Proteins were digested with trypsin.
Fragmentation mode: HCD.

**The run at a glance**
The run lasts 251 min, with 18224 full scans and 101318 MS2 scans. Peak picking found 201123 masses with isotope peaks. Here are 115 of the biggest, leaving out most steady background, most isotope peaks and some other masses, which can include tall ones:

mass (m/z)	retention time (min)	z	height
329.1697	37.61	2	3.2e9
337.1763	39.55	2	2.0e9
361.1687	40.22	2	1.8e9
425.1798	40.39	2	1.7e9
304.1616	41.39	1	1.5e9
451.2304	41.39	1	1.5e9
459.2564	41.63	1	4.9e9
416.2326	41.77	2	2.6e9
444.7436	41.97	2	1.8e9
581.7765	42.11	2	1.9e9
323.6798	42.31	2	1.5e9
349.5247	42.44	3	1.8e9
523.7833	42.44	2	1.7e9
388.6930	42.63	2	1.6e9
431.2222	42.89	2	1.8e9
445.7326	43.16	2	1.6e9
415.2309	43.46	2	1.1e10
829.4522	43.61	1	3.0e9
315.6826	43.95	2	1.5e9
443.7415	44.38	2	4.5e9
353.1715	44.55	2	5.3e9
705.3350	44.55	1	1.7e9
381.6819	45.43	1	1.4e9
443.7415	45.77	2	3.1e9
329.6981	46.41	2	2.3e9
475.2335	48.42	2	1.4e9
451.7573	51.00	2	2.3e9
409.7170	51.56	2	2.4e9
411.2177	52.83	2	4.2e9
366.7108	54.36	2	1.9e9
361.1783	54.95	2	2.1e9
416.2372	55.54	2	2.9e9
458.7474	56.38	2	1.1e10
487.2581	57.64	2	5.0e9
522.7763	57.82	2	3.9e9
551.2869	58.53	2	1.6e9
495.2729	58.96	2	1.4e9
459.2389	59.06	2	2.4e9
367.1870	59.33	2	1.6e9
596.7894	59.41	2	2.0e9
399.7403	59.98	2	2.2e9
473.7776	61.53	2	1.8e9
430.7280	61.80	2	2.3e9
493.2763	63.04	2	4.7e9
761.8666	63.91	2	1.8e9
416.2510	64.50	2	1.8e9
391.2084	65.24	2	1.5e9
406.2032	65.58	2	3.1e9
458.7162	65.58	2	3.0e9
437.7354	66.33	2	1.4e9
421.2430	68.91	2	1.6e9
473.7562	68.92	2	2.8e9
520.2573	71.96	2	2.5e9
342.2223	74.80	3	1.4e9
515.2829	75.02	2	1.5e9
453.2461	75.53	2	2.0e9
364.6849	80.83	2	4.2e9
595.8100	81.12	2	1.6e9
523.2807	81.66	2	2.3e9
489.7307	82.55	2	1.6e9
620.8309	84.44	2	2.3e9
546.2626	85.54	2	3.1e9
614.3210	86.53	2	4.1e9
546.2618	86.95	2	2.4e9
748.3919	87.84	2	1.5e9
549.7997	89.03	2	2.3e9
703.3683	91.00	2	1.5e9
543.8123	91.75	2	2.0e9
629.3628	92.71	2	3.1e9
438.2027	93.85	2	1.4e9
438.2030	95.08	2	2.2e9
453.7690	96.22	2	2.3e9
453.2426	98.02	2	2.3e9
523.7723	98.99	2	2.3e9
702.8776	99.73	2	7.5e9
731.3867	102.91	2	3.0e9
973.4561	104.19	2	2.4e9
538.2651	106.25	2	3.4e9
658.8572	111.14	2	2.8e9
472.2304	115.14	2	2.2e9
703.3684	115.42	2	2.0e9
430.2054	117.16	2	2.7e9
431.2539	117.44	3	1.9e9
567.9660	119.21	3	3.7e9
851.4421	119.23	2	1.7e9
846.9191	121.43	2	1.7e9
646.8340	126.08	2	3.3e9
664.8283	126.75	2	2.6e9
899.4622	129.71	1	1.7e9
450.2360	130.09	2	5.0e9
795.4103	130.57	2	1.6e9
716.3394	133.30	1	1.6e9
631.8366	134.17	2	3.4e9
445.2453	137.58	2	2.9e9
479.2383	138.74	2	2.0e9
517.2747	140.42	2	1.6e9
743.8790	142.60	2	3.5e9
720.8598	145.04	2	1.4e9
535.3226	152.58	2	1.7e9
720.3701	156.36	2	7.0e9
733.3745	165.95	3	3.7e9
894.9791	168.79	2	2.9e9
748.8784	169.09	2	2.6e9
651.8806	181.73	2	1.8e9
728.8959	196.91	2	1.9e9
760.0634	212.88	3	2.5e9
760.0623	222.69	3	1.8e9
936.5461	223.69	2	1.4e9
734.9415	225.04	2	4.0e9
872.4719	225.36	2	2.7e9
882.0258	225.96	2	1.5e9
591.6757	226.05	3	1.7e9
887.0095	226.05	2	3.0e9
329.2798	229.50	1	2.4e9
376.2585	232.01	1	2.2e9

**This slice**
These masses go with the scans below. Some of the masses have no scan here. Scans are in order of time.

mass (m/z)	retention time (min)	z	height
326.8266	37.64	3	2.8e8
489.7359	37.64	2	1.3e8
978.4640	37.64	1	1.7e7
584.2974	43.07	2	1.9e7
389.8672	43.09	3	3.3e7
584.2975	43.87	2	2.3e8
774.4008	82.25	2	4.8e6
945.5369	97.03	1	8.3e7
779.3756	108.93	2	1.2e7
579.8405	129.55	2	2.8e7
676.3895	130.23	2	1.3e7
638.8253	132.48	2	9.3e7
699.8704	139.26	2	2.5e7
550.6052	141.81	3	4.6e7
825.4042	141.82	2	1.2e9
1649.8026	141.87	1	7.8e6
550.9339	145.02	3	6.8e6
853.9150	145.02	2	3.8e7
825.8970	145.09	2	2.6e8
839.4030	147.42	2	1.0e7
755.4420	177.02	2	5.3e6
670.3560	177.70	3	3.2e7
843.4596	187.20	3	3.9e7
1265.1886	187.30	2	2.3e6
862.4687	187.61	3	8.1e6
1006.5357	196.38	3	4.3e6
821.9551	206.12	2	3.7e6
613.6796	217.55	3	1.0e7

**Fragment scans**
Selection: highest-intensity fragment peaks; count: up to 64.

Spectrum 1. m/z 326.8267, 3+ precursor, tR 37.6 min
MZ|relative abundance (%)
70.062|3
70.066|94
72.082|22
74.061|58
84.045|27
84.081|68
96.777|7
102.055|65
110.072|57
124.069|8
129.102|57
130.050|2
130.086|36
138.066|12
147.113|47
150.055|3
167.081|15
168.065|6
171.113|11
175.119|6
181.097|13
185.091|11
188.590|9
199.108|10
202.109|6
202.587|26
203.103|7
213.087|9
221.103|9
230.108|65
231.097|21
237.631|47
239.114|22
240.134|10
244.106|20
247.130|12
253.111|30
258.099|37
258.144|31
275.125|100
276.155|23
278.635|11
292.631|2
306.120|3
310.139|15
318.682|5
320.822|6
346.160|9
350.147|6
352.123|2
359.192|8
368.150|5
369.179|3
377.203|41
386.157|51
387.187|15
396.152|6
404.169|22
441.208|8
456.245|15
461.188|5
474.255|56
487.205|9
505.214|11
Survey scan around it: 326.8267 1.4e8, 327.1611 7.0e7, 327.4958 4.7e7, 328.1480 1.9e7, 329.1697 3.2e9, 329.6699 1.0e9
Fragment matches: 147.11 (y1 +K), 74.06 (y1++), 276.16 (y2 +E), 377.20 (y3 +T), 474.26 (y4 +P), 237.63 (y4++), 275.13 (b2 +HH), 138.07 (b2++), 404.17 (b3 +E), 202.59 (b3++), 505.21 (b4 +T), 253.11 (b4++), 129.10 (y1-H2O), 130.09 (y1-NH3), 258.14 (y2-H2O), 359.19 (y3-H2O), 456.25 (y4-H2O), 386.16 (b3-H2O), 487.21 (b4-H2O), 244.11 (b4-H2O++), 292.63 (b5-H2O++), 247.13 (a2), 320.82 (precursor-H2O+++), 171.11 (internal-TP-CO), 181.10 (internal-TP-H2O), 199.11 (internal-TP), 203.10 (internal-ET-CO), 213.09 (internal-ET-H2O), 231.10 (internal-ET), 70.07 (Imm-P), 84.05 (Imm-E-H2O), 84.08 (Imm-K-NH3), 102.06 (Imm-E), 110.07 (Imm-H)
Peptide call: HHETPTEK
Match probability: 99%

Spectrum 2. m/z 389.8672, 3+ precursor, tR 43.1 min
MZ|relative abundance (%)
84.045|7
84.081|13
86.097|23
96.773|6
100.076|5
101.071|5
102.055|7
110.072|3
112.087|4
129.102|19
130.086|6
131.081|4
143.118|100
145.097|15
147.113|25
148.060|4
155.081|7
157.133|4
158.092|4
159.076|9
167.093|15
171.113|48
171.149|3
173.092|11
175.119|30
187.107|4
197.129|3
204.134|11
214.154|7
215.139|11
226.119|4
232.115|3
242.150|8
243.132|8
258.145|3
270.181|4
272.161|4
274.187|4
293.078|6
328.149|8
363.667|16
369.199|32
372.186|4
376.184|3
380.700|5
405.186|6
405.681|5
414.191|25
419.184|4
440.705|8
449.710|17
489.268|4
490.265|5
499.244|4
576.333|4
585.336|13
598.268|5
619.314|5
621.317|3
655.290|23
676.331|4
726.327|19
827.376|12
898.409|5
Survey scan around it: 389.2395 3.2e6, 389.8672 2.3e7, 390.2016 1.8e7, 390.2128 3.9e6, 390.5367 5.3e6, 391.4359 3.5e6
Fragment matches: 175.12 (y1 +R), 369.20 (y2 +H(cam)), 598.27 (y4 +ND), 655.29 (y5 +G), 328.15 (y5++), 726.33 (y6 +A), 363.67 (y6++), 827.38 (y7 +T), 414.19 (y7++), 898.41 (y8 +A), 449.71 (y8++), 499.24 (y9++ +V), 171.11 (b2 +AV), 270.18 (b3 +V), 158.09 (y1-NH3), 405.19 (y7-H2O++), 405.68 (y7-NH3++), 440.71 (y8-H2O++), 143.12 (a2), 145.10 (internal-AT-CO), 155.08 (internal-AT-H2O), 173.09 (internal-AT), 272.16 (internal-VAT), 110.07 (Imm-H), 112.09 (Imm-R-NH3)
Peptide call: AVVATAGNDH(cam)R
Match probability: 90%

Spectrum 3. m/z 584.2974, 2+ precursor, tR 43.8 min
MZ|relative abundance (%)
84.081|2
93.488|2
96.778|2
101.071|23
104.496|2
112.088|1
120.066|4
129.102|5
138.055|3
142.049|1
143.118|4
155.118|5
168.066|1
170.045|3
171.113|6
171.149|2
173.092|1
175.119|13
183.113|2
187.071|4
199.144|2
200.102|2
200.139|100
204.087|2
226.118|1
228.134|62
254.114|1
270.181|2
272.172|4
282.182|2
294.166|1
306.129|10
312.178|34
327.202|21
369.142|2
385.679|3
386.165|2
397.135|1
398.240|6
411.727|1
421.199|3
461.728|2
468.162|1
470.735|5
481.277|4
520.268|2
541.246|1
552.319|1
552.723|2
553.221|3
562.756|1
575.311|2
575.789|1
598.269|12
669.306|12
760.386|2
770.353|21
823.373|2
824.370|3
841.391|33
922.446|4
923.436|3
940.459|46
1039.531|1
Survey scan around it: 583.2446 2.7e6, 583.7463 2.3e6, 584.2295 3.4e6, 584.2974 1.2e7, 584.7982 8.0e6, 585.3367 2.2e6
Fragment matches: 175.12 (y1 +R), 312.18 (y2 +H), 541.25 (y4 +ND), 598.27 (y5 +G), 669.31 (y6 +A), 770.35 (y7 +T), 385.68 (y7++), 841.39 (y8 +A), 421.20 (y8++), 940.46 (y9 +V), 470.74 (y9++), 1039.53 (y10 +V), 520.27 (y10++), 228.13 (b2 +(cam)-AV), 327.20 (b3 +V), 398.24 (b4 +A), 294.17 (y2-H2O), 823.37 (y8-H2O), 824.37 (y8-NH3), 922.45 (y9-H2O), 923.44 (y9-NH3), 461.73 (y9-H2O++), 481.28 (b5-H2O), 552.32 (b6-H2O), 101.07 (a1), 200.14 (a2), 575.79 (precursor-NH3++), 143.12 (internal-VA-CO), 171.11 (internal-VA), 171.15 (internal-VV-CO), 173.09 (internal-AT), 199.14 (internal-VV), 270.18 (internal-VVA), 112.09 (Imm-R-NH3)
Peptide call: (cam)-AVVATAGNDHR
Match probability: 80%
Not ruled out: other [20%]

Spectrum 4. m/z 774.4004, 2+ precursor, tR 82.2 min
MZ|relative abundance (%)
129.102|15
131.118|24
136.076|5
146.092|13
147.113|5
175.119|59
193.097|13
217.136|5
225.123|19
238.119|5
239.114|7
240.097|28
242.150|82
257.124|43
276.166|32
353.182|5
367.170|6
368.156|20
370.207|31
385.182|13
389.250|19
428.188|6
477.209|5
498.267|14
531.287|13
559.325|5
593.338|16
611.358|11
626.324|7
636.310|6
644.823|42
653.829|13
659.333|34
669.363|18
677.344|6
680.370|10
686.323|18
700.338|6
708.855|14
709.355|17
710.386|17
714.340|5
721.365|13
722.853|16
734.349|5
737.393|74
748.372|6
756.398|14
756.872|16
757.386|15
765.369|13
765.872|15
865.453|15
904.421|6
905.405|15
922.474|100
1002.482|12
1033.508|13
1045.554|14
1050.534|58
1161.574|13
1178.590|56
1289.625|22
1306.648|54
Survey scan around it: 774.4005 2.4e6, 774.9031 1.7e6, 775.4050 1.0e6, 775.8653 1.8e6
Fragment matches: 175.12 (y1 +R), 276.17 (y2 +T), 389.25 (y3 +I), 593.34 (y5 +GF), 680.37 (y6 +S), 737.39 (y7 +G), 865.45 (y8 +Q), 922.47 (y9 +G), 1050.53 (y10 +Q), 1178.59 (y11 +Q), 1306.65 (y12 +Q), 653.83 (y12++), 242.15 (b2 +IQ), 370.21 (b3 +Q), 498.27 (b4 +Q), 626.32 (b5 +Q), 1033.51 (y10-NH3), 1161.57 (y11-NH3), 1289.63 (y12-NH3), 644.82 (y12-H2O++), 708.86 (y13-H2O++), 225.12 (b2-NH3), 353.18 (b3-NH3), 257.12 (internal-QQ), 385.18 (internal-QQQ), 709.36 (y13-H2O++ M+1)
Peptide call: IQQQQGQGSGFITR
Match probability: 99%

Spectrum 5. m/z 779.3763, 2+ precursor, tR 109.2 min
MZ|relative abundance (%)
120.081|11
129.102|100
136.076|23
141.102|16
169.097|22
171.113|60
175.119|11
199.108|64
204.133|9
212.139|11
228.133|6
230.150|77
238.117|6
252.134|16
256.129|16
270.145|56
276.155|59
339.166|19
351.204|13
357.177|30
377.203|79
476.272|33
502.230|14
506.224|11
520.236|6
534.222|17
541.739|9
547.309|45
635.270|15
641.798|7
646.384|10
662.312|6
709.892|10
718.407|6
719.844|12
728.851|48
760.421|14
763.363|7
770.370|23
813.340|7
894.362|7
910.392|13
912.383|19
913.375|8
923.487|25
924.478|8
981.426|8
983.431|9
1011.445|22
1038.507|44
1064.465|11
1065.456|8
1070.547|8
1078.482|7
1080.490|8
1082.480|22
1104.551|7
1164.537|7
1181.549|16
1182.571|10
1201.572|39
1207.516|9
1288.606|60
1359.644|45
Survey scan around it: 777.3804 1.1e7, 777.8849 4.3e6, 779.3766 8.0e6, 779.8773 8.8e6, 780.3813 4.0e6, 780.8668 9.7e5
Fragment matches: 276.16 (y2 +KE), 377.20 (y3 +T), 476.27 (y4 +V), 547.31 (y5 +A), 646.38 (y6 +V), 760.42 (y7 +N), 923.49 (y8 +Y), 1038.51 (y9 +D), 1201.57 (y10 +Y), 1288.61 (y11 +S), 1359.64 (y12 +A), 728.85 (y13++ +P), 199.11 (b2 +TP), 270.15 (b3 +A), 357.18 (b4 +S), 520.24 (b5 +Y), 635.27 (b6 +D), 1011.45 (b9 +YNV), 1082.48 (b10 +A), 1181.55 (b11 +V), 719.84 (y13-H2O++), 252.13 (b3-H2O), 339.17 (b4-H2O), 502.23 (b5-H2O), 894.36 (b8-H2O), 1064.47 (b10-H2O), 1065.46 (b10-NH3), 171.11 (a2), 770.37 (precursor-H2O++), 141.10 (internal-PA-CO), 169.10 (internal-PA), 212.14 (internal-TK-H2O), 230.15 (internal-TK), 238.12 (internal-PAS-H2O), 256.13 (internal-PAS), 534.22 (internal-PASYD), 136.08 (Imm-Y)
Peptide call: TPASYDYNVAVTKE
Match probability: 99%

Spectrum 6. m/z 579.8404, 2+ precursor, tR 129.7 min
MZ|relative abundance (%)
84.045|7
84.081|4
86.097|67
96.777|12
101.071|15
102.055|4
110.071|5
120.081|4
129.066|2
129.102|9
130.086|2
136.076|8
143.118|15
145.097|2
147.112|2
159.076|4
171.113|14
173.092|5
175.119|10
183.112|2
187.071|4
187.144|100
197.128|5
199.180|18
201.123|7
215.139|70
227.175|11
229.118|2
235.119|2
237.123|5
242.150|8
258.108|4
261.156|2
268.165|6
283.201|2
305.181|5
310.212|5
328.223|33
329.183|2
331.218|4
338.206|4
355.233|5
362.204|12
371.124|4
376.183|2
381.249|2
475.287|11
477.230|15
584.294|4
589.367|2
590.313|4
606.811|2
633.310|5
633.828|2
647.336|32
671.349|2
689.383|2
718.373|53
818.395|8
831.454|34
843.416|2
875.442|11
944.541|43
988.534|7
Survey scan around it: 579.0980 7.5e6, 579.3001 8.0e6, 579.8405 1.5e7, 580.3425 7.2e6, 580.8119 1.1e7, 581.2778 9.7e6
Fragment matches: 147.11 (y1 +K), 305.18 (y3 +GT), 362.20 (y4 +G), 475.29 (y5 +I), 590.31 (y6 +D), 647.34 (y7 +G), 718.37 (y8 +A), 831.45 (y9 +L), 944.54 (y10 +L), 215.14 (b2 +TL), 328.22 (b3 +L), 129.10 (y1-H2O), 130.09 (y1-NH3), 197.13 (b2-H2O), 310.21 (b3-H2O), 187.14 (a2), 101.07 (internal-AG-CO), 129.07 (internal-AG), 143.12 (internal-IG-CO), 159.08 (internal-GT), 171.11 (internal-IG), 199.18 (internal-LL-CO), 201.12 (internal-DI-CO), 227.18 (internal-LL), 229.12 (internal-DI), 242.15 (internal-LAG), 329.18 (internal-IGGT), 355.23 (internal-LLAG), 84.08 (Imm-K-NH3), 86.10 (Imm-L/I)
Peptide call: TLLLAGDIGGTK
Match probability: 99%

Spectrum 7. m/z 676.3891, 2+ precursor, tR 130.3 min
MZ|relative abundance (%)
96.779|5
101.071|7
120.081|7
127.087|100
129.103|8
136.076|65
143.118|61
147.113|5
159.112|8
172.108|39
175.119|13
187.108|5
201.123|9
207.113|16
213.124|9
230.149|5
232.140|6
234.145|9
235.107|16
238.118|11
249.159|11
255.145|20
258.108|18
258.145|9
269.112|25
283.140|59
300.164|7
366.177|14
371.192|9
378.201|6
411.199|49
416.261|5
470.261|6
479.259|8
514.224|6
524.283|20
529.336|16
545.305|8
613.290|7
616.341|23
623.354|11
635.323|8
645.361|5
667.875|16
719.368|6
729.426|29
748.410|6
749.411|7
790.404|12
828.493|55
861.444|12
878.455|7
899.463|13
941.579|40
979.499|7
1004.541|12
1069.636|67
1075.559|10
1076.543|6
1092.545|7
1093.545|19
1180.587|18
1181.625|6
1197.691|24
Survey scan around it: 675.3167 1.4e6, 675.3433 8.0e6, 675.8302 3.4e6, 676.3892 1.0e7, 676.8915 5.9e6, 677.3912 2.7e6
Fragment matches: 175.12 (y1 +R), 416.26 (y3 +QL), 545.31 (y4 +E), 616.34 (y5 +A), 729.43 (y6 +I), 828.49 (y7 +V), 941.58 (y8 +I), 1069.64 (y9 +Q), 1197.69 (y10 +Q), 283.14 (b2 +(cam)-PQ), 411.20 (b3 +Q), 524.28 (b4 +I), 623.35 (b5 +V), 300.16 (y5-NH3++), 127.09 (a1), 255.15 (a2), 667.88 (precursor-NH3++), 258.11 (internal-EQ), 371.19 (internal-EQL), 101.07 (Imm-Q)
Peptide call: (cam)-PQQIVIAEQLR
Match probability: 90%

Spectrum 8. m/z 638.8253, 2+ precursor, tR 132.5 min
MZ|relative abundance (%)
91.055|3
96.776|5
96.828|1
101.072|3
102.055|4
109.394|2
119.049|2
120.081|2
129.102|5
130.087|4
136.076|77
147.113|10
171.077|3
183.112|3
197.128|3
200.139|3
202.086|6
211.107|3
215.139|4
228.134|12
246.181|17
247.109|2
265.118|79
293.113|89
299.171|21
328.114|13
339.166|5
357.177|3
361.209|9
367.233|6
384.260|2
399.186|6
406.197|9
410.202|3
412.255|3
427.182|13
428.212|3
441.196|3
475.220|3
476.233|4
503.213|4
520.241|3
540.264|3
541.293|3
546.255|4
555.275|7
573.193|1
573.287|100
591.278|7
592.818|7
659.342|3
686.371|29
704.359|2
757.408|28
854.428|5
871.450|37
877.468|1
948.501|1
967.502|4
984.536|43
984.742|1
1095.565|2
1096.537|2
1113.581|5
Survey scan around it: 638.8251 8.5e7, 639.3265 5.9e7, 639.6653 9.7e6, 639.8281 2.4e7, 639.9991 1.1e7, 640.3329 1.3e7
Fragment matches: none
Peptide call: not identified

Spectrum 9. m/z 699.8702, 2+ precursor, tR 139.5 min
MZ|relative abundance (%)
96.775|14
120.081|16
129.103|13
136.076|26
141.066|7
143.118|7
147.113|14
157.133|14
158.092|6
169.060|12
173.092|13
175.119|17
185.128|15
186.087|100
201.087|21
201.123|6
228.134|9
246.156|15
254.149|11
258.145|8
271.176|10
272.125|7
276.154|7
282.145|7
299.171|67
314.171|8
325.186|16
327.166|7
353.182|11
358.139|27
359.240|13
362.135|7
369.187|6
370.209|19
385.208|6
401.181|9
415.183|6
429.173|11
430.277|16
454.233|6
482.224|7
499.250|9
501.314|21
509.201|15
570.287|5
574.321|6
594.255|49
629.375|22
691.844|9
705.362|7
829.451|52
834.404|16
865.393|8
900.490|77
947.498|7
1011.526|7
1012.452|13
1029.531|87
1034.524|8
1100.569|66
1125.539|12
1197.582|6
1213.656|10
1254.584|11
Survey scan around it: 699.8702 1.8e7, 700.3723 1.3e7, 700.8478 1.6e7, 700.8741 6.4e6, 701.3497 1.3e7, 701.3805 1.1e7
Fragment matches: 175.12 (y1 +R), 246.16 (y2 +A), 359.24 (y3 +L), 430.28 (y4 +A), 501.31 (y5 +A), 629.38 (y6 +Q), 829.45 (y8 +EA), 900.49 (y9 +A), 1029.53 (y10 +E), 1100.57 (y11 +A), 1213.66 (y12 +L), 186.09 (b2 +AN), 299.17 (b3 +L), 370.21 (b4 +A), 499.25 (b5 +E), 570.29 (b6 +A), 1011.53 (y10-H2O), 169.06 (b2-NH3), 282.15 (b3-NH3), 353.18 (b4-NH3), 482.22 (b5-NH3), 158.09 (a2), 271.18 (a3), 157.13 (internal-LA-CO), 173.09 (internal-AE-CO), 185.13 (internal-LA), 201.09 (internal-AE), 228.13 (internal-NL), 272.13 (internal-AEA), 314.17 (internal-LAE), 385.21 (internal-LAEA)
Peptide call: ANLAEAEAQAALAR
Match probability: 99%

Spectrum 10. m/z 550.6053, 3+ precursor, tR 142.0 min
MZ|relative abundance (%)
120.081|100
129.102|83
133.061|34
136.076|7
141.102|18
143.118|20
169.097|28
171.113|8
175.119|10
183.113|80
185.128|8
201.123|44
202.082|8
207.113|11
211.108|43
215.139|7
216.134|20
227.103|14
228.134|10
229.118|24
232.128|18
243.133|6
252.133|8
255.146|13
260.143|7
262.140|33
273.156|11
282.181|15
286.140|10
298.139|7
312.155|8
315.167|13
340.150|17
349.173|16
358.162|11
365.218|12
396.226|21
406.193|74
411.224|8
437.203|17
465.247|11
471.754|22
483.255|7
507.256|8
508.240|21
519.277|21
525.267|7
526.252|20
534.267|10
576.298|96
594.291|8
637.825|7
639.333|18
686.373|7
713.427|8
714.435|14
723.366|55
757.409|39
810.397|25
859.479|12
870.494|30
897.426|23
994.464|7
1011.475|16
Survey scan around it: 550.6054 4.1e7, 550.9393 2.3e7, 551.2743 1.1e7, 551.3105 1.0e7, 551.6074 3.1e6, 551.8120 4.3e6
Fragment matches: 262.14 (y2 +KD), 349.17 (y3 +S), 406.19 (y4 +G), 519.28 (y5 +L), 260.14 (y5++), 576.30 (y6 +G), 723.37 (y7 +F), 810.40 (y8 +S), 897.43 (y9 +S), 1011.48 (y10 +N), 229.12 (b2 +EV), 358.16 (b3 +E), 526.25 (b5 +PA), 639.33 (b6 +L), 637.83 (y13-H2O++), 211.11 (b2-H2O), 340.15 (b3-H2O), 437.20 (b4-H2O), 508.24 (b5-H2O), 201.12 (a2), 141.10 (internal-PA-CO), 143.12 (internal-GL-CO), 169.10 (internal-PA), 171.11 (internal-GL), 185.13 (internal-AL), 202.08 (internal-NS), 216.13 (internal-SK), 227.10 (internal-EP), 228.13 (internal-LN), 255.15 (internal-GSK-H2O), 273.16 (internal-GSK), 282.18 (internal-PAL), 298.14 (internal-EPA), 315.17 (internal-LNS), 396.23 (internal-PALN), 411.22 (internal-EPAL), 483.26 (internal-PALNS), 120.08 (Imm-F)
Peptide call: EVEPALNSSFGLGSKD
Match probability: 99%

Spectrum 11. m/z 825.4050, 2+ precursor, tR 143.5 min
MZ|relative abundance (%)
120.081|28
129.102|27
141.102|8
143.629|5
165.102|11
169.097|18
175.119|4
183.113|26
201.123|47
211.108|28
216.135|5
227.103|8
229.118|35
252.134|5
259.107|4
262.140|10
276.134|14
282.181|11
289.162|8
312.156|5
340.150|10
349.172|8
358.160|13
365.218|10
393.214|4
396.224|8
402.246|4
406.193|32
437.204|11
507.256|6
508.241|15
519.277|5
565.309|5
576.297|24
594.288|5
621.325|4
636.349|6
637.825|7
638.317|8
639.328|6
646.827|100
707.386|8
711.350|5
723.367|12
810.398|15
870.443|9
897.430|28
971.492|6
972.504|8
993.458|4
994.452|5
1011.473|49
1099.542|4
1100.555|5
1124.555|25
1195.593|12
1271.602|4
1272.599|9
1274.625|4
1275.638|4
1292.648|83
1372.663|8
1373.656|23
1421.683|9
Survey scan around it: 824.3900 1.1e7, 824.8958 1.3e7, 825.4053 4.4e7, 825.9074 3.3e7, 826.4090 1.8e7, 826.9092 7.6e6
Same neutral mass as scan 10, at another charge. The peaks in common include that scan's y3, y4, y5, y6, y7, y8, y9 and y10.
Fragment matches: 262.14 (y2 +KD), 349.17 (y3 +S), 406.19 (y4 +G), 519.28 (y5 +L), 576.30 (y6 +G), 723.37 (y7 +F), 810.40 (y8 +S), 897.43 (y9 +S), 1011.47 (y10 +N), 1124.56 (y11 +L), 1195.59 (y12 +A), 1292.65 (y13 +P), 646.83 (y13++), 1421.68 (y14 +E), 711.35 (y14++), 229.12 (b2 +EV), 358.16 (b3 +E), 639.33 (b6 +PAL), 993.46 (y10-H2O), 994.45 (y10-NH3), 1274.63 (y13-H2O), 637.83 (y13-H2O++), 638.32 (y13-NH3++), 211.11 (b2-H2O), 340.15 (b3-H2O), 437.20 (b4-H2O), 508.24 (b5-H2O), 621.33 (b6-H2O), 201.12 (a2), 141.10 (internal-PA-CO), 169.10 (internal-PA), 216.14 (internal-SK), 227.10 (internal-EP), 282.18 (internal-PAL), 396.22 (internal-PALN), 120.08 (Imm-F), 1275.64 (y13-H2O M+1)
Peptide call: EVEPALNSSFGLGSKD
Match probability: 99%

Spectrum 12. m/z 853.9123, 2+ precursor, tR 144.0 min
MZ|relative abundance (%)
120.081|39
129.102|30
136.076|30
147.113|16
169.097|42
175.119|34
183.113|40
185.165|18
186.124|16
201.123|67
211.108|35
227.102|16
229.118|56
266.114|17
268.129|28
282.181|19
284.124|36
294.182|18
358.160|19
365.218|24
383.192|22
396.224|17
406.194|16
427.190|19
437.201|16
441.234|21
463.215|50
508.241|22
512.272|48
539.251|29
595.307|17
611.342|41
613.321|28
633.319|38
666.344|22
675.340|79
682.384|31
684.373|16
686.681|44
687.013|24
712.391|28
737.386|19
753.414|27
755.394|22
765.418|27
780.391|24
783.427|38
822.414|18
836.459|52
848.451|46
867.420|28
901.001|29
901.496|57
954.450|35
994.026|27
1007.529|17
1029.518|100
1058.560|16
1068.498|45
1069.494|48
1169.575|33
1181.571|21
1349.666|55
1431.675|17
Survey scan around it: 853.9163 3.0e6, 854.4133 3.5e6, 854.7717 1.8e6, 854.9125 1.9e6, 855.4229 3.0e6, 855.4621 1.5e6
Fragment matches: 406.19 (y3 +SK(cam)D), 463.22 (y4 +G), 633.32 (y6 +GL), 780.39 (y7 +F), 867.42 (y8 +S), 954.45 (y9 +S), 1068.50 (y10 +N), 1181.57 (y11 +L), 1349.67 (y13 +PA), 675.34 (y13++), 229.12 (b2 +EV), 358.16 (b3 +E), 211.11 (b2-H2O), 437.20 (b4-H2O), 508.24 (b5-H2O), 201.12 (a2), 282.18 (internal-PAL), 396.22 (internal-PALN), 120.08 (Imm-F), 1069.49 (y10 M+1)
Peptide call: EVEPALNSSFGLGSK(cam)D
Match probability: 50%
Not ruled out: EVEPALNSSFGLGSKD(cam) [25%]; other [25%]
The peaks do not settle the modification site.

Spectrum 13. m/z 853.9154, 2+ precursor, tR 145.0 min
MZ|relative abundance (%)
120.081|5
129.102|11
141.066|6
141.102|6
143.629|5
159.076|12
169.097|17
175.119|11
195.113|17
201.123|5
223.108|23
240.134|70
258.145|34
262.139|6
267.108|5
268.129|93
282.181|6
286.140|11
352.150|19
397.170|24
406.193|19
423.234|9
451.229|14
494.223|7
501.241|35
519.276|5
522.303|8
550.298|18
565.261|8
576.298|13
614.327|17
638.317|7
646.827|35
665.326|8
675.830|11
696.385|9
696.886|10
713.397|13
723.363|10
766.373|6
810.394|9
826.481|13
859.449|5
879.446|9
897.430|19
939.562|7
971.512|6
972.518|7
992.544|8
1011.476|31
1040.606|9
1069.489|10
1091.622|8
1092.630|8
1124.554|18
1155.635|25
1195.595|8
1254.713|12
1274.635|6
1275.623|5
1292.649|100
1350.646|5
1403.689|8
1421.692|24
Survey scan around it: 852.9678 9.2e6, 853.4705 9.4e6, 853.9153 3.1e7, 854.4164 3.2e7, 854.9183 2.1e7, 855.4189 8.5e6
Relative to scan 11, this peptide measures about 57.02 Da heavier. Recurring here: that scan's y6, y7, y10, y11, y12, y13, y13++ and y14. Moved by the same mass: that scan's b2 to 286.14.
Fragment matches: 262.14 (y2 +KD), 406.19 (y4 +GS), 519.28 (y5 +L), 576.30 (y6 +G), 723.36 (y7 +F), 1011.48 (y10 +NSS), 1124.55 (y11 +L), 1195.60 (y12 +A), 1292.65 (y13 +P), 646.83 (y13++), 1421.69 (y14 +E), 286.14 (b2 +E(cam)V), 810.39 (b7), 897.43 (b8 +S), 1274.64 (y13-H2O), 1275.62 (y13-NH3), 638.32 (y13-NH3++), 1403.69 (y14-H2O), 268.13 (b2-H2O), 397.17 (b3-H2O), 494.22 (b4-H2O), 565.26 (b5-H2O), 159.08 (a1), 258.15 (a2), 141.10 (internal-PA-CO), 169.10 (internal-PA), 282.18 (internal-PAL), 120.08 (Imm-F)
Peptide call: E(cam)VEPALNSSFGLGSKD
Match probability: 50%
Not ruled out: (cam)-EVEPALNSSFGLGSKD [5%]; other [45%]
The peaks do not settle the modification site.

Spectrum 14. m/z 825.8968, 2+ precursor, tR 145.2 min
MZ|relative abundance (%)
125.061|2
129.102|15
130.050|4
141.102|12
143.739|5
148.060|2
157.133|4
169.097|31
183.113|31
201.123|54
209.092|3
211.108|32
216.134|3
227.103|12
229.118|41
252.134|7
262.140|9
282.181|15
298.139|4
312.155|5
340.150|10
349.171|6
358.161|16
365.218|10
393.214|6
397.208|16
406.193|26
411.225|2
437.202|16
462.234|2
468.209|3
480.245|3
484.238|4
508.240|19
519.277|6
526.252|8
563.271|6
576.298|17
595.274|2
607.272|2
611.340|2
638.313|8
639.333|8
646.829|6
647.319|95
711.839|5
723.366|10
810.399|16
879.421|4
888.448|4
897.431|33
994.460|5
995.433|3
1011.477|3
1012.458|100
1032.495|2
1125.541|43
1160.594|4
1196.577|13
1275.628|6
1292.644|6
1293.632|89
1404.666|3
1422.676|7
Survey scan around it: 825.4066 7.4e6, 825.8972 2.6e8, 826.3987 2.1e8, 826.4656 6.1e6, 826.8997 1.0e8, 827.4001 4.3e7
Relative to scan 11, the neutral mass is about 0.98 Da heavier. Recurring here: scan 11's y2, y3, y4, y5, y6, y7, y8 and y9. Shifted by that mass, divided by the ion's charge: scan 11's y10 to 1012.46, y11 to 1125.54, y12 to 1196.58, y13 to 1293.63, y13++ to 647.32.
Fragment matches: 262.14 (y2 +KD), 349.17 (y3 +S), 406.19 (y4 +G), 519.28 (y5 +L), 576.30 (y6 +G), 723.37 (y7 +F), 810.40 (y8 +S), 897.43 (y9 +S), 1012.46 (y10 +N(deam)), 1125.54 (y11 +L), 563.27 (y11++), 1196.58 (y12 +A), 1293.63 (y13 +P), 647.32 (y13++), 1422.68 (y14 +E), 711.84 (y14++), 229.12 (b2 +EV), 358.16 (b3 +E), 526.25 (b5 +PA), 639.33 (b6 +L), 879.42 (y9-H2O), 995.43 (y10-NH3), 1275.63 (y13-H2O), 638.31 (y13-H2O++), 1404.67 (y14-H2O), 211.11 (b2-H2O), 340.15 (b3-H2O), 437.20 (b4-H2O), 508.24 (b5-H2O), 201.12 (a2), 611.34 (a6), 141.10 (internal-PA-CO), 169.10 (internal-PA), 209.09 (internal-EP-H2O), 216.13 (internal-SK), 227.10 (internal-EP), 282.18 (internal-PAL), 298.14 (internal-EPA), 397.21 (internal-VEPA), 411.23 (internal-EPAL), 484.24 (internal-PALN(deam)S)
Peptide call: EVEPALN(deam)SSFGLGSKD
Match probability: 99%

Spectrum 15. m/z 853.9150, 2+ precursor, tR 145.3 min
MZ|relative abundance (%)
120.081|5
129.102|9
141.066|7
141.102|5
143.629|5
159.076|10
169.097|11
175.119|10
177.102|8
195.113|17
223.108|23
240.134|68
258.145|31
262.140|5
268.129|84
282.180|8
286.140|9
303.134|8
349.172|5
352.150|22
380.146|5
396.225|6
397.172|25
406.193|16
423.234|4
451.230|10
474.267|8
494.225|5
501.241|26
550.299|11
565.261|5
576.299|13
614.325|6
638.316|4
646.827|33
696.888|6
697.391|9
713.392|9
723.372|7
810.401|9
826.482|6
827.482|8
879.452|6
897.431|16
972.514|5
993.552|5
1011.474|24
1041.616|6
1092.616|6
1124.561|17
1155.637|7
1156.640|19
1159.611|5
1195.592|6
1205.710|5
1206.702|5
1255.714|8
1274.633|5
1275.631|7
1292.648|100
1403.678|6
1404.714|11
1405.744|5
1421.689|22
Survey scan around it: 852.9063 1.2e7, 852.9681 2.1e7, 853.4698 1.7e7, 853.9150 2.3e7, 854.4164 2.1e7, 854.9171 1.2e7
Relative to scan 11, the neutral mass is about 57.02 Da heavier. The peaks in common include that scan's y6, y7, y10, y11, y12, y13, y13++ and y14. Shifted by that mass: that scan's b2 to 286.14.
Fragment matches: 262.14 (y2 +KD), 349.17 (y3 +S), 406.19 (y4 +G), 576.30 (y6 +GL), 723.37 (y7 +F), 1011.47 (y10 +NSS), 1124.56 (y11 +L), 1195.59 (y12 +A), 1292.65 (y13 +P), 646.83 (y13++), 1421.69 (y14 +E), 286.14 (b2 +E(cam)V), 810.40 (b7), 897.43 (b8 +S), 1274.63 (y13-H2O), 1275.63 (y13-NH3), 638.32 (y13-NH3++), 1403.68 (y14-H2O), 268.13 (b2-H2O), 397.17 (b3-H2O), 494.23 (b4-H2O), 565.26 (b5-H2O), 159.08 (a1), 258.15 (a2), 141.10 (internal-PA-CO), 169.10 (internal-PA), 282.18 (internal-PAL), 396.23 (internal-PALN), 120.08 (Imm-F)
Peptide call: E(cam)VEPALNSSFGLGSKD
Match probability: 50%
Not ruled out: (cam)-EVEPALNSSFGLGSKD [5%]; other [45%]
The peaks do not settle the modification site.

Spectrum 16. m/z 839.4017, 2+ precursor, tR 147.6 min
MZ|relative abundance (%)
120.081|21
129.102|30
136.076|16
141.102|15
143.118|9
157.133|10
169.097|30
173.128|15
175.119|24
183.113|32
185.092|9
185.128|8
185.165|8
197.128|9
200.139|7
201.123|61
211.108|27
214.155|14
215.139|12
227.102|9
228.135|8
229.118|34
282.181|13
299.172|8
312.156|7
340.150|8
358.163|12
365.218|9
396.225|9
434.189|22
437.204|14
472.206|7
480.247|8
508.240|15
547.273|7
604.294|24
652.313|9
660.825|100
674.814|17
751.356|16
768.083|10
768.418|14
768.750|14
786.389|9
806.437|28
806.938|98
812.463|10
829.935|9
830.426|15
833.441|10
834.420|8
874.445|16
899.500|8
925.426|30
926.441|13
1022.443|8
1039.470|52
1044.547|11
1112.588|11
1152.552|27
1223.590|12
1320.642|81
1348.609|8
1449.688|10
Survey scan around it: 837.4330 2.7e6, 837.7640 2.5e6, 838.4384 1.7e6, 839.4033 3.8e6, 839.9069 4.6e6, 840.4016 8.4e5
Relative to scan 11, this peptide measures about 27.99 Da heavier. The peaks in common include that scan's b2 and b3. Moved by the same mass: scan 11's y4 to 434.19, y5 to 547.27, y6 to 604.29, y7 to 751.36, y9 to 925.43.
Fragment matches: 434.19 (y4), 547.27 (y5 +L), 604.29 (y6 +G), 751.36 (y7 +F), 925.43 (y9 +SS), 1039.47 (y10 +N), 1152.55 (y11 +L), 1223.59 (y12 +A), 1320.64 (y13 +P), 660.83 (y13++), 1449.69 (y14 +E), 229.12 (b2 +EV), 358.16 (b3 +E), 1022.44 (y10-NH3), 652.31 (y13-NH3++), 211.11 (b2-H2O), 340.15 (b3-H2O), 437.20 (b4-H2O), 508.24 (b5-H2O), 201.12 (a2), 141.10 (internal-PA-CO), 157.13 (internal-AL-CO), 169.10 (internal-PA), 185.13 (internal-AL), 200.14 (internal-LN-CO), 227.10 (internal-EP), 228.14 (internal-LN), 282.18 (internal-PAL), 299.17 (internal-ALN), 396.23 (internal-PALN), 120.08 (Imm-F)
Peptide call: EVEPALNSSFGLGS(fo)KD
Match probability: 85%
Not ruled out: other [15%]

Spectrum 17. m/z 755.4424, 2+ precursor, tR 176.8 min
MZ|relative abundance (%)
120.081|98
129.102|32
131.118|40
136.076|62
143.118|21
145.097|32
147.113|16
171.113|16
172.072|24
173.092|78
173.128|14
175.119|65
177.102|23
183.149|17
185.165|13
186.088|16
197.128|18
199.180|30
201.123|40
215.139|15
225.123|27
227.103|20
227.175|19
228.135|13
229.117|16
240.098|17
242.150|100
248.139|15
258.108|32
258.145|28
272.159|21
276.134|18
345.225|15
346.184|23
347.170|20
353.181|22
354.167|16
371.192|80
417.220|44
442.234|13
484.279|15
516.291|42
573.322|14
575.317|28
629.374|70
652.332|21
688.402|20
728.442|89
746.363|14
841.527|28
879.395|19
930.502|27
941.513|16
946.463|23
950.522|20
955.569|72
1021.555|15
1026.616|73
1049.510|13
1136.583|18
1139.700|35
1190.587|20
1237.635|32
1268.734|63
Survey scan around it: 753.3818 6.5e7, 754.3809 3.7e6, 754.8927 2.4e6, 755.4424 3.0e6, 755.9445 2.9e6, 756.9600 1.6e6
Fragment matches: 175.12 (y1 +R), 346.18 (y3 +GN), 417.22 (y4 +A), 516.29 (y5 +V), 629.37 (y6 +I), 728.44 (y7 +V), 841.53 (y8 +L), 955.57 (y9 +N), 1026.62 (y10 +A), 1139.70 (y11 +L), 1268.73 (y12 +Q(deam)), 242.15 (b2 +LQ), 371.19 (b3 +Q(deam)), 484.28 (b4 +L), 225.12 (b2-NH3), 353.18 (b3-H2O), 354.17 (b3-NH3), 652.33 (b6-NH3), 143.12 (internal-VA-CO), 171.11 (internal-VA), 172.07 (internal-GN), 186.09 (internal-AN), 228.14 (internal-NL), 258.11 (internal-QQ(deam))
Peptide call: LQQ(deam)LANLVIVAGNR
Match probability: 99%

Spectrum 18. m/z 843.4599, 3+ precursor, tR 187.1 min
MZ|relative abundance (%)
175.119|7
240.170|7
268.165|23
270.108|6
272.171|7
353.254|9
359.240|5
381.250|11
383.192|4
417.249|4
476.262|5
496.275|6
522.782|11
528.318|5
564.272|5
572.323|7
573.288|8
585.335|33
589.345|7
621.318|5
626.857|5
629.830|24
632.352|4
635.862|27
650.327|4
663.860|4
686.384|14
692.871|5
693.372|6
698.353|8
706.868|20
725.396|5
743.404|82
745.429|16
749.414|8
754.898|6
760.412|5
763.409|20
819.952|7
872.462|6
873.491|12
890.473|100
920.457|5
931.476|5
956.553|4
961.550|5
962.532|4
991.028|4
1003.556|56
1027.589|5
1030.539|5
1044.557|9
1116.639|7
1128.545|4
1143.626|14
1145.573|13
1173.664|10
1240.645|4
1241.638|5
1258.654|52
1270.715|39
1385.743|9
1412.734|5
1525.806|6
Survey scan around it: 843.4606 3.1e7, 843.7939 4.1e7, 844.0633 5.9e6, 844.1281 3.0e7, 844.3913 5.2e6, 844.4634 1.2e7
Fragment matches: 175.12 (y1 +R), 359.24 (y3 +AI), 585.34 (y5 +PE), 686.38 (y6 +T), 743.40 (y7 +G), 890.47 (y8 +F), 1003.56 (y9 +L), 1116.64 (y10 +L), 1173.66 (y11 +G), 1270.72 (y12 +P), 635.86 (y12++), 1385.74 (y13 +D), 693.37 (y13++), 476.26 (b4), 589.35 (b5 +L), 745.43 (b7 +GV), 873.49 (b8 +Q), 1044.56 (b10 +GN), 522.78 (b10++), 1143.63 (b11 +V), 1258.65 (b12 +D), 629.83 (b12++), 1412.73 (b14 +PG), 706.87 (b14++), 1525.81 (b15 +L), 763.41 (b15++), 819.95 (b16++ +L), 725.40 (y7-H2O), 872.46 (y8-H2O), 626.86 (y12-H2O++), 1240.65 (b12-H2O), 1241.64 (b12-NH3), 621.32 (b12-NH3++), 698.35 (b14-NH3++), 754.90 (b15-NH3++), 268.17 (internal-PGL), 270.11 (internal-DPG), 381.25 (internal-PGLL), 383.19 (internal-DPGL), 528.32 (internal-PGLLF), 632.35 (internal-PQHLGV)
Peptide call: LPQHLGVQGNVDPGLLFGTPEAIR
Match probability: 99%

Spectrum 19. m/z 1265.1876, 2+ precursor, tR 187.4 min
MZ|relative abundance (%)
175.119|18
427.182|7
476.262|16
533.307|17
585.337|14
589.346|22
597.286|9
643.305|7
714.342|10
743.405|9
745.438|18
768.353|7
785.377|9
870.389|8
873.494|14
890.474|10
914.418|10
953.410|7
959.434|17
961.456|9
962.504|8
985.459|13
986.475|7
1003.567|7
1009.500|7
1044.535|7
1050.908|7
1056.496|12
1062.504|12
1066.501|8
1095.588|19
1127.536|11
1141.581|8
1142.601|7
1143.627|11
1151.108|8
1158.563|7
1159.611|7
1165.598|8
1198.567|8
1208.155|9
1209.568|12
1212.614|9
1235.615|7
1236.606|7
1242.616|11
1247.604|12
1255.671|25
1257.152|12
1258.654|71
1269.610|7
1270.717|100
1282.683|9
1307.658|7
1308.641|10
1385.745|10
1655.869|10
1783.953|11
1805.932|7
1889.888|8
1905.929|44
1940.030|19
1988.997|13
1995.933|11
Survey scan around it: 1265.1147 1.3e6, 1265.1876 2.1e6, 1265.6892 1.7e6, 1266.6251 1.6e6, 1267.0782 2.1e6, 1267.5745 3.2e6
Fragment matches: 175.12 (y1 +R), 585.34 (y5), 743.41 (y7 +GT), 890.47 (y8 +F), 1003.57 (y9 +L), 1270.72 (y12 +PGL), 1385.75 (y13 +D), 1655.87 (y16 +GNV), 1940.03 (y19 +GVQ), 1095.59 (y21++ +HL), 1159.61 (y22++ +Q), 476.26 (b4), 589.35 (b5 +L), 745.44 (b7 +GV), 873.49 (b8 +Q), 1143.63 (b11 +GNV), 1258.65 (b12 +D), 1151.11 (y22-NH3++), 1255.67 (precursor-H2O++)
Peptide call: LPQHLGVQGNVDPGLLFGTPEAIR selected as M+1
Match probability: 99%

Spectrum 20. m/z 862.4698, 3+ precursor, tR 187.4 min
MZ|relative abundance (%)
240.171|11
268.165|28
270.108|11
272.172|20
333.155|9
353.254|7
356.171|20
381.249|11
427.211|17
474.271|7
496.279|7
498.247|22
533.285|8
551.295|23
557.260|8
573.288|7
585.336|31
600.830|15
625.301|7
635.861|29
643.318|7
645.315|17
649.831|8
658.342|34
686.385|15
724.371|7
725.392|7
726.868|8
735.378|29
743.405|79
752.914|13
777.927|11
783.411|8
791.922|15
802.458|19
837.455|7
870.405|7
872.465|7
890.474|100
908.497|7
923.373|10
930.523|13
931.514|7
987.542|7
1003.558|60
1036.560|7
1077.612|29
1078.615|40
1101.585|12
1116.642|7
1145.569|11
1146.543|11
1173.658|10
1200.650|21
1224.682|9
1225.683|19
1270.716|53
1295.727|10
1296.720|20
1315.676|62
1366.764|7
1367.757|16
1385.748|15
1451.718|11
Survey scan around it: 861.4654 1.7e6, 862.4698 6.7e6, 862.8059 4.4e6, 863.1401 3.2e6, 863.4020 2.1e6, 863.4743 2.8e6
Fragment matches: 585.34 (y5), 686.39 (y6 +T), 743.41 (y7 +G), 890.47 (y8 +F), 1003.56 (y9 +L), 1116.64 (y10 +L), 1173.66 (y11 +G), 1270.72 (y12 +P), 635.86 (y12++), 1385.75 (y13 +D), 533.29 (b4), 802.46 (b7 +LGV), 930.52 (b8 +Q), 987.54 (b9 +G), 1101.59 (b10 +N), 551.30 (b10++), 1200.65 (b11 +V), 600.83 (b11++), 1315.68 (b12 +D), 658.34 (b12++), 735.38 (b14++ +PG), 791.92 (b15++ +L), 725.39 (y7-H2O), 872.47 (y8-H2O), 649.83 (b12-NH3++), 726.87 (b14-NH3++), 783.41 (b15-NH3++), 268.17 (internal-PGL), 270.11 (internal-DPG), 381.25 (internal-PGLL)
Peptide call: LPQH(cam)LGVQGNVDPGLLFGTPEAIR
Match probability: 40%
Not ruled out: (cam)-LPQHLGVQGNVDPGLLFGTPEAIR [10%]; other [50%]
The peaks do not settle the modification site.

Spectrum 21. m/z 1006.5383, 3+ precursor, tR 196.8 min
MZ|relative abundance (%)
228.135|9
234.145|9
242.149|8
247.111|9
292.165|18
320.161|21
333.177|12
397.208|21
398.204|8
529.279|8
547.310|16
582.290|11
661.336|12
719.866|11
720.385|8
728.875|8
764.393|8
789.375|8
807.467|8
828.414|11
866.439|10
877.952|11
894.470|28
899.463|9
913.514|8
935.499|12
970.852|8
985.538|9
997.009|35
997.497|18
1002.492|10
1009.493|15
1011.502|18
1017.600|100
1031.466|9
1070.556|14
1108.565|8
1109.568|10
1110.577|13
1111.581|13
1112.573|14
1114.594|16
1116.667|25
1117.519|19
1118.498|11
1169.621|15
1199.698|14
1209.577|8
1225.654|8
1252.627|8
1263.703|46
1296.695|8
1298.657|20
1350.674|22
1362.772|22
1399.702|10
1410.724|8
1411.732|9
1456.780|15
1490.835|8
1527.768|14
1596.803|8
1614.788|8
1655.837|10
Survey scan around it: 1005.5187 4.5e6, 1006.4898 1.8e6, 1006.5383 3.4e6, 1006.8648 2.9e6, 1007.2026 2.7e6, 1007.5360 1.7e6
Fragment matches: 333.18 (y3 +GEK), 547.31 (y5 +TI), 807.47 (y7 +FI), 1017.60 (y9 +PL), 1116.67 (y10 +V), 1263.70 (y11 +M(ox)), 1362.77 (y12 +V), 1490.84 (y13 +Q), 789.38 (b9), 1070.56 (b12 +PAI), 1169.62 (b13 +V), 1298.66 (b14 +E), 1399.70 (b15 +T), 728.88 (b16++ +G), 1527.77 (b17 +A), 764.39 (b17++), 1655.84 (b18 +Q), 828.41 (b18++), 877.95 (b19++ +V), 1199.70 (y11-CH4SO), 719.87 (b16-H2O++), 228.14 (internal-QV), 247.11 (internal-VM(ox))
Peptide call: GDTATGGTKPAIVETGAQVM(ox)VPLFITIGEK
Match probability: 90%

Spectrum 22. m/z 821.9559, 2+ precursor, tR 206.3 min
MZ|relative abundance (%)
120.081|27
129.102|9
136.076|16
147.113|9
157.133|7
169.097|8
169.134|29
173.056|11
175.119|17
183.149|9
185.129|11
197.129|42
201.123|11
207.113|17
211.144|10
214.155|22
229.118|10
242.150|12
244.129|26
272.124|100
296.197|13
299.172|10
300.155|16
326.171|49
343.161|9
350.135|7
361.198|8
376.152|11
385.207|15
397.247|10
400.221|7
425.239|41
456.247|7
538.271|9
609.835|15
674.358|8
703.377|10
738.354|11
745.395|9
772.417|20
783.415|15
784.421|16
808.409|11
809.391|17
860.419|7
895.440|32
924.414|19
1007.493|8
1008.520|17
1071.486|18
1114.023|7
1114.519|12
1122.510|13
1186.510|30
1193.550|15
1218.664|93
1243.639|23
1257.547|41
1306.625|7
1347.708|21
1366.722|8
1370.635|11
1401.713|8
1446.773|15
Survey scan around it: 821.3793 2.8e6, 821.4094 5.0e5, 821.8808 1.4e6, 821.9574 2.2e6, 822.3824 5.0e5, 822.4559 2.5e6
Fragment matches: 175.12 (y1 +R), 808.41 (y6), 895.44 (y7 +S), 1008.52 (y8 +L), 1218.66 (y10 +PL), 609.84 (y10++), 1347.71 (y11 +E), 674.36 (y11++), 1446.77 (y12 +V), 772.42 (y13++ +P), 197.13 (b2 +VP), 296.20 (b3 +V), 425.24 (b4 +E), 169.13 (a2), 397.25 (a4), 326.17 (internal-PVE), 120.08 (Imm-F)
Peptide call: VPVEPLLSTQWFAR
Match probability: 99%

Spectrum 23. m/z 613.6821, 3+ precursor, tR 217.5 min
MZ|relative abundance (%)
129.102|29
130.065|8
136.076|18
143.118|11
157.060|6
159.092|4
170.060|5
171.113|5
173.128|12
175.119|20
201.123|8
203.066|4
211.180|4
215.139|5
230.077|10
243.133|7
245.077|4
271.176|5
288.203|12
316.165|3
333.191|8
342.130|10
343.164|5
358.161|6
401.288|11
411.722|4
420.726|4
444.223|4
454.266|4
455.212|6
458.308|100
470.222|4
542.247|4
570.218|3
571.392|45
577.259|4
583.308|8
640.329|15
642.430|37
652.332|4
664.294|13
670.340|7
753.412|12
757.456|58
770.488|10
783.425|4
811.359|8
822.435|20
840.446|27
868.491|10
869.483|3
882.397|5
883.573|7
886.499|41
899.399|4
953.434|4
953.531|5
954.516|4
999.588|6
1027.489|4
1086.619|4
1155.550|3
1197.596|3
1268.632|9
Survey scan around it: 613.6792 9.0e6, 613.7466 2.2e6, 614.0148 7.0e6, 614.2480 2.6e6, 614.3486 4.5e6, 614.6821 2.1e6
Fragment matches: 175.12 (y1 +R), 288.20 (y2 +L), 401.29 (y3 +L), 458.31 (y4 +G), 571.39 (y5 +L), 642.43 (y6 +A), 757.46 (y7 +D), 886.50 (y8 +E), 999.59 (y9 +L), 1086.62 (y10 +S), 640.33 (b6), 753.41 (b7 +L), 840.45 (b8 +S), 420.73 (b8++), 953.53 (b9 +L), 1197.60 (b11 +ED), 1268.63 (b12 +A), 271.18 (y2-NH3), 868.49 (y8-H2O), 822.44 (b8-H2O), 411.72 (b8-H2O++), 129.10 (a2), 143.12 (internal-LG-CO), 171.11 (internal-LG), 173.13 (internal-LS-CO), 201.12 (internal-LS), 215.14 (internal-D(me)L-CO), 243.13 (internal-D(me)L), 245.08 (internal-ED), 358.16 (internal-LED), 454.27 (internal-VKPE)
Peptide call: GVKPED(me)LSLEDALGLLR
Match probability: 50%
Not ruled out: GVKPE(me)DLSLEDALGLLR [25%]; GVK(me)PEDLSLEDALGLLR [10%]; other [15%]
The peaks do not settle the modification site.

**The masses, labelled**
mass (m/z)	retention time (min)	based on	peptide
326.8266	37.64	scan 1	HHETPTEK
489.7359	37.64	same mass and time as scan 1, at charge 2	HHETPTEK
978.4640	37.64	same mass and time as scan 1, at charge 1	HHETPTEK
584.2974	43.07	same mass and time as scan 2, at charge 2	AVVATAGNDH(cam)R
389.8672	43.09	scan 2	AVVATAGNDH(cam)R
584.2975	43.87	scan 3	(cam)-AVVATAGNDHR (uncertain)
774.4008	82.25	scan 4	IQQQQGQGSGFITR
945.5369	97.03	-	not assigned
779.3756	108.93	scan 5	TPASYDYNVAVTKE
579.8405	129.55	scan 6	TLLLAGDIGGTK
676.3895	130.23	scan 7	(cam)-PQQIVIAEQLR
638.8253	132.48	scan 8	not assigned
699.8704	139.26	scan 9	ANLAEAEAQAALAR
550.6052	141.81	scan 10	EVEPALNSSFGLGSKD
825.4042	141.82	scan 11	EVEPALNSSFGLGSKD
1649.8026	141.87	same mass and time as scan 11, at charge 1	EVEPALNSSFGLGSKD
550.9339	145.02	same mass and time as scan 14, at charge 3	EVEPALN(deam)SSFGLGSKD
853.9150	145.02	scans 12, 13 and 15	E(cam)VEPALNSSFGLGSKD (uncertain)
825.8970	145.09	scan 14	EVEPALN(deam)SSFGLGSKD
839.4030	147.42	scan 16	EVEPALNSSFGLGS(fo)KD
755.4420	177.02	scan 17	LQQ(deam)LANLVIVAGNR
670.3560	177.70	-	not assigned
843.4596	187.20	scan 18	LPQHLGVQGNVDPGLLFGTPEAIR
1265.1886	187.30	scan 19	LPQHLGVQGNVDPGLLFGTPEAIR selected as M+1
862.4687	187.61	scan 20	LPQH(cam)LGVQGNVDPGLLFGTPEAIR (only a guess)
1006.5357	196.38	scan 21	GDTATGGTKPAIVETGAQVM(ox)VPLFITIGEK
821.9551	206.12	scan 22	VPVEPLLSTQWFAR
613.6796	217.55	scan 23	GVKPED(me)LSLEDALGLLR (site uncertain)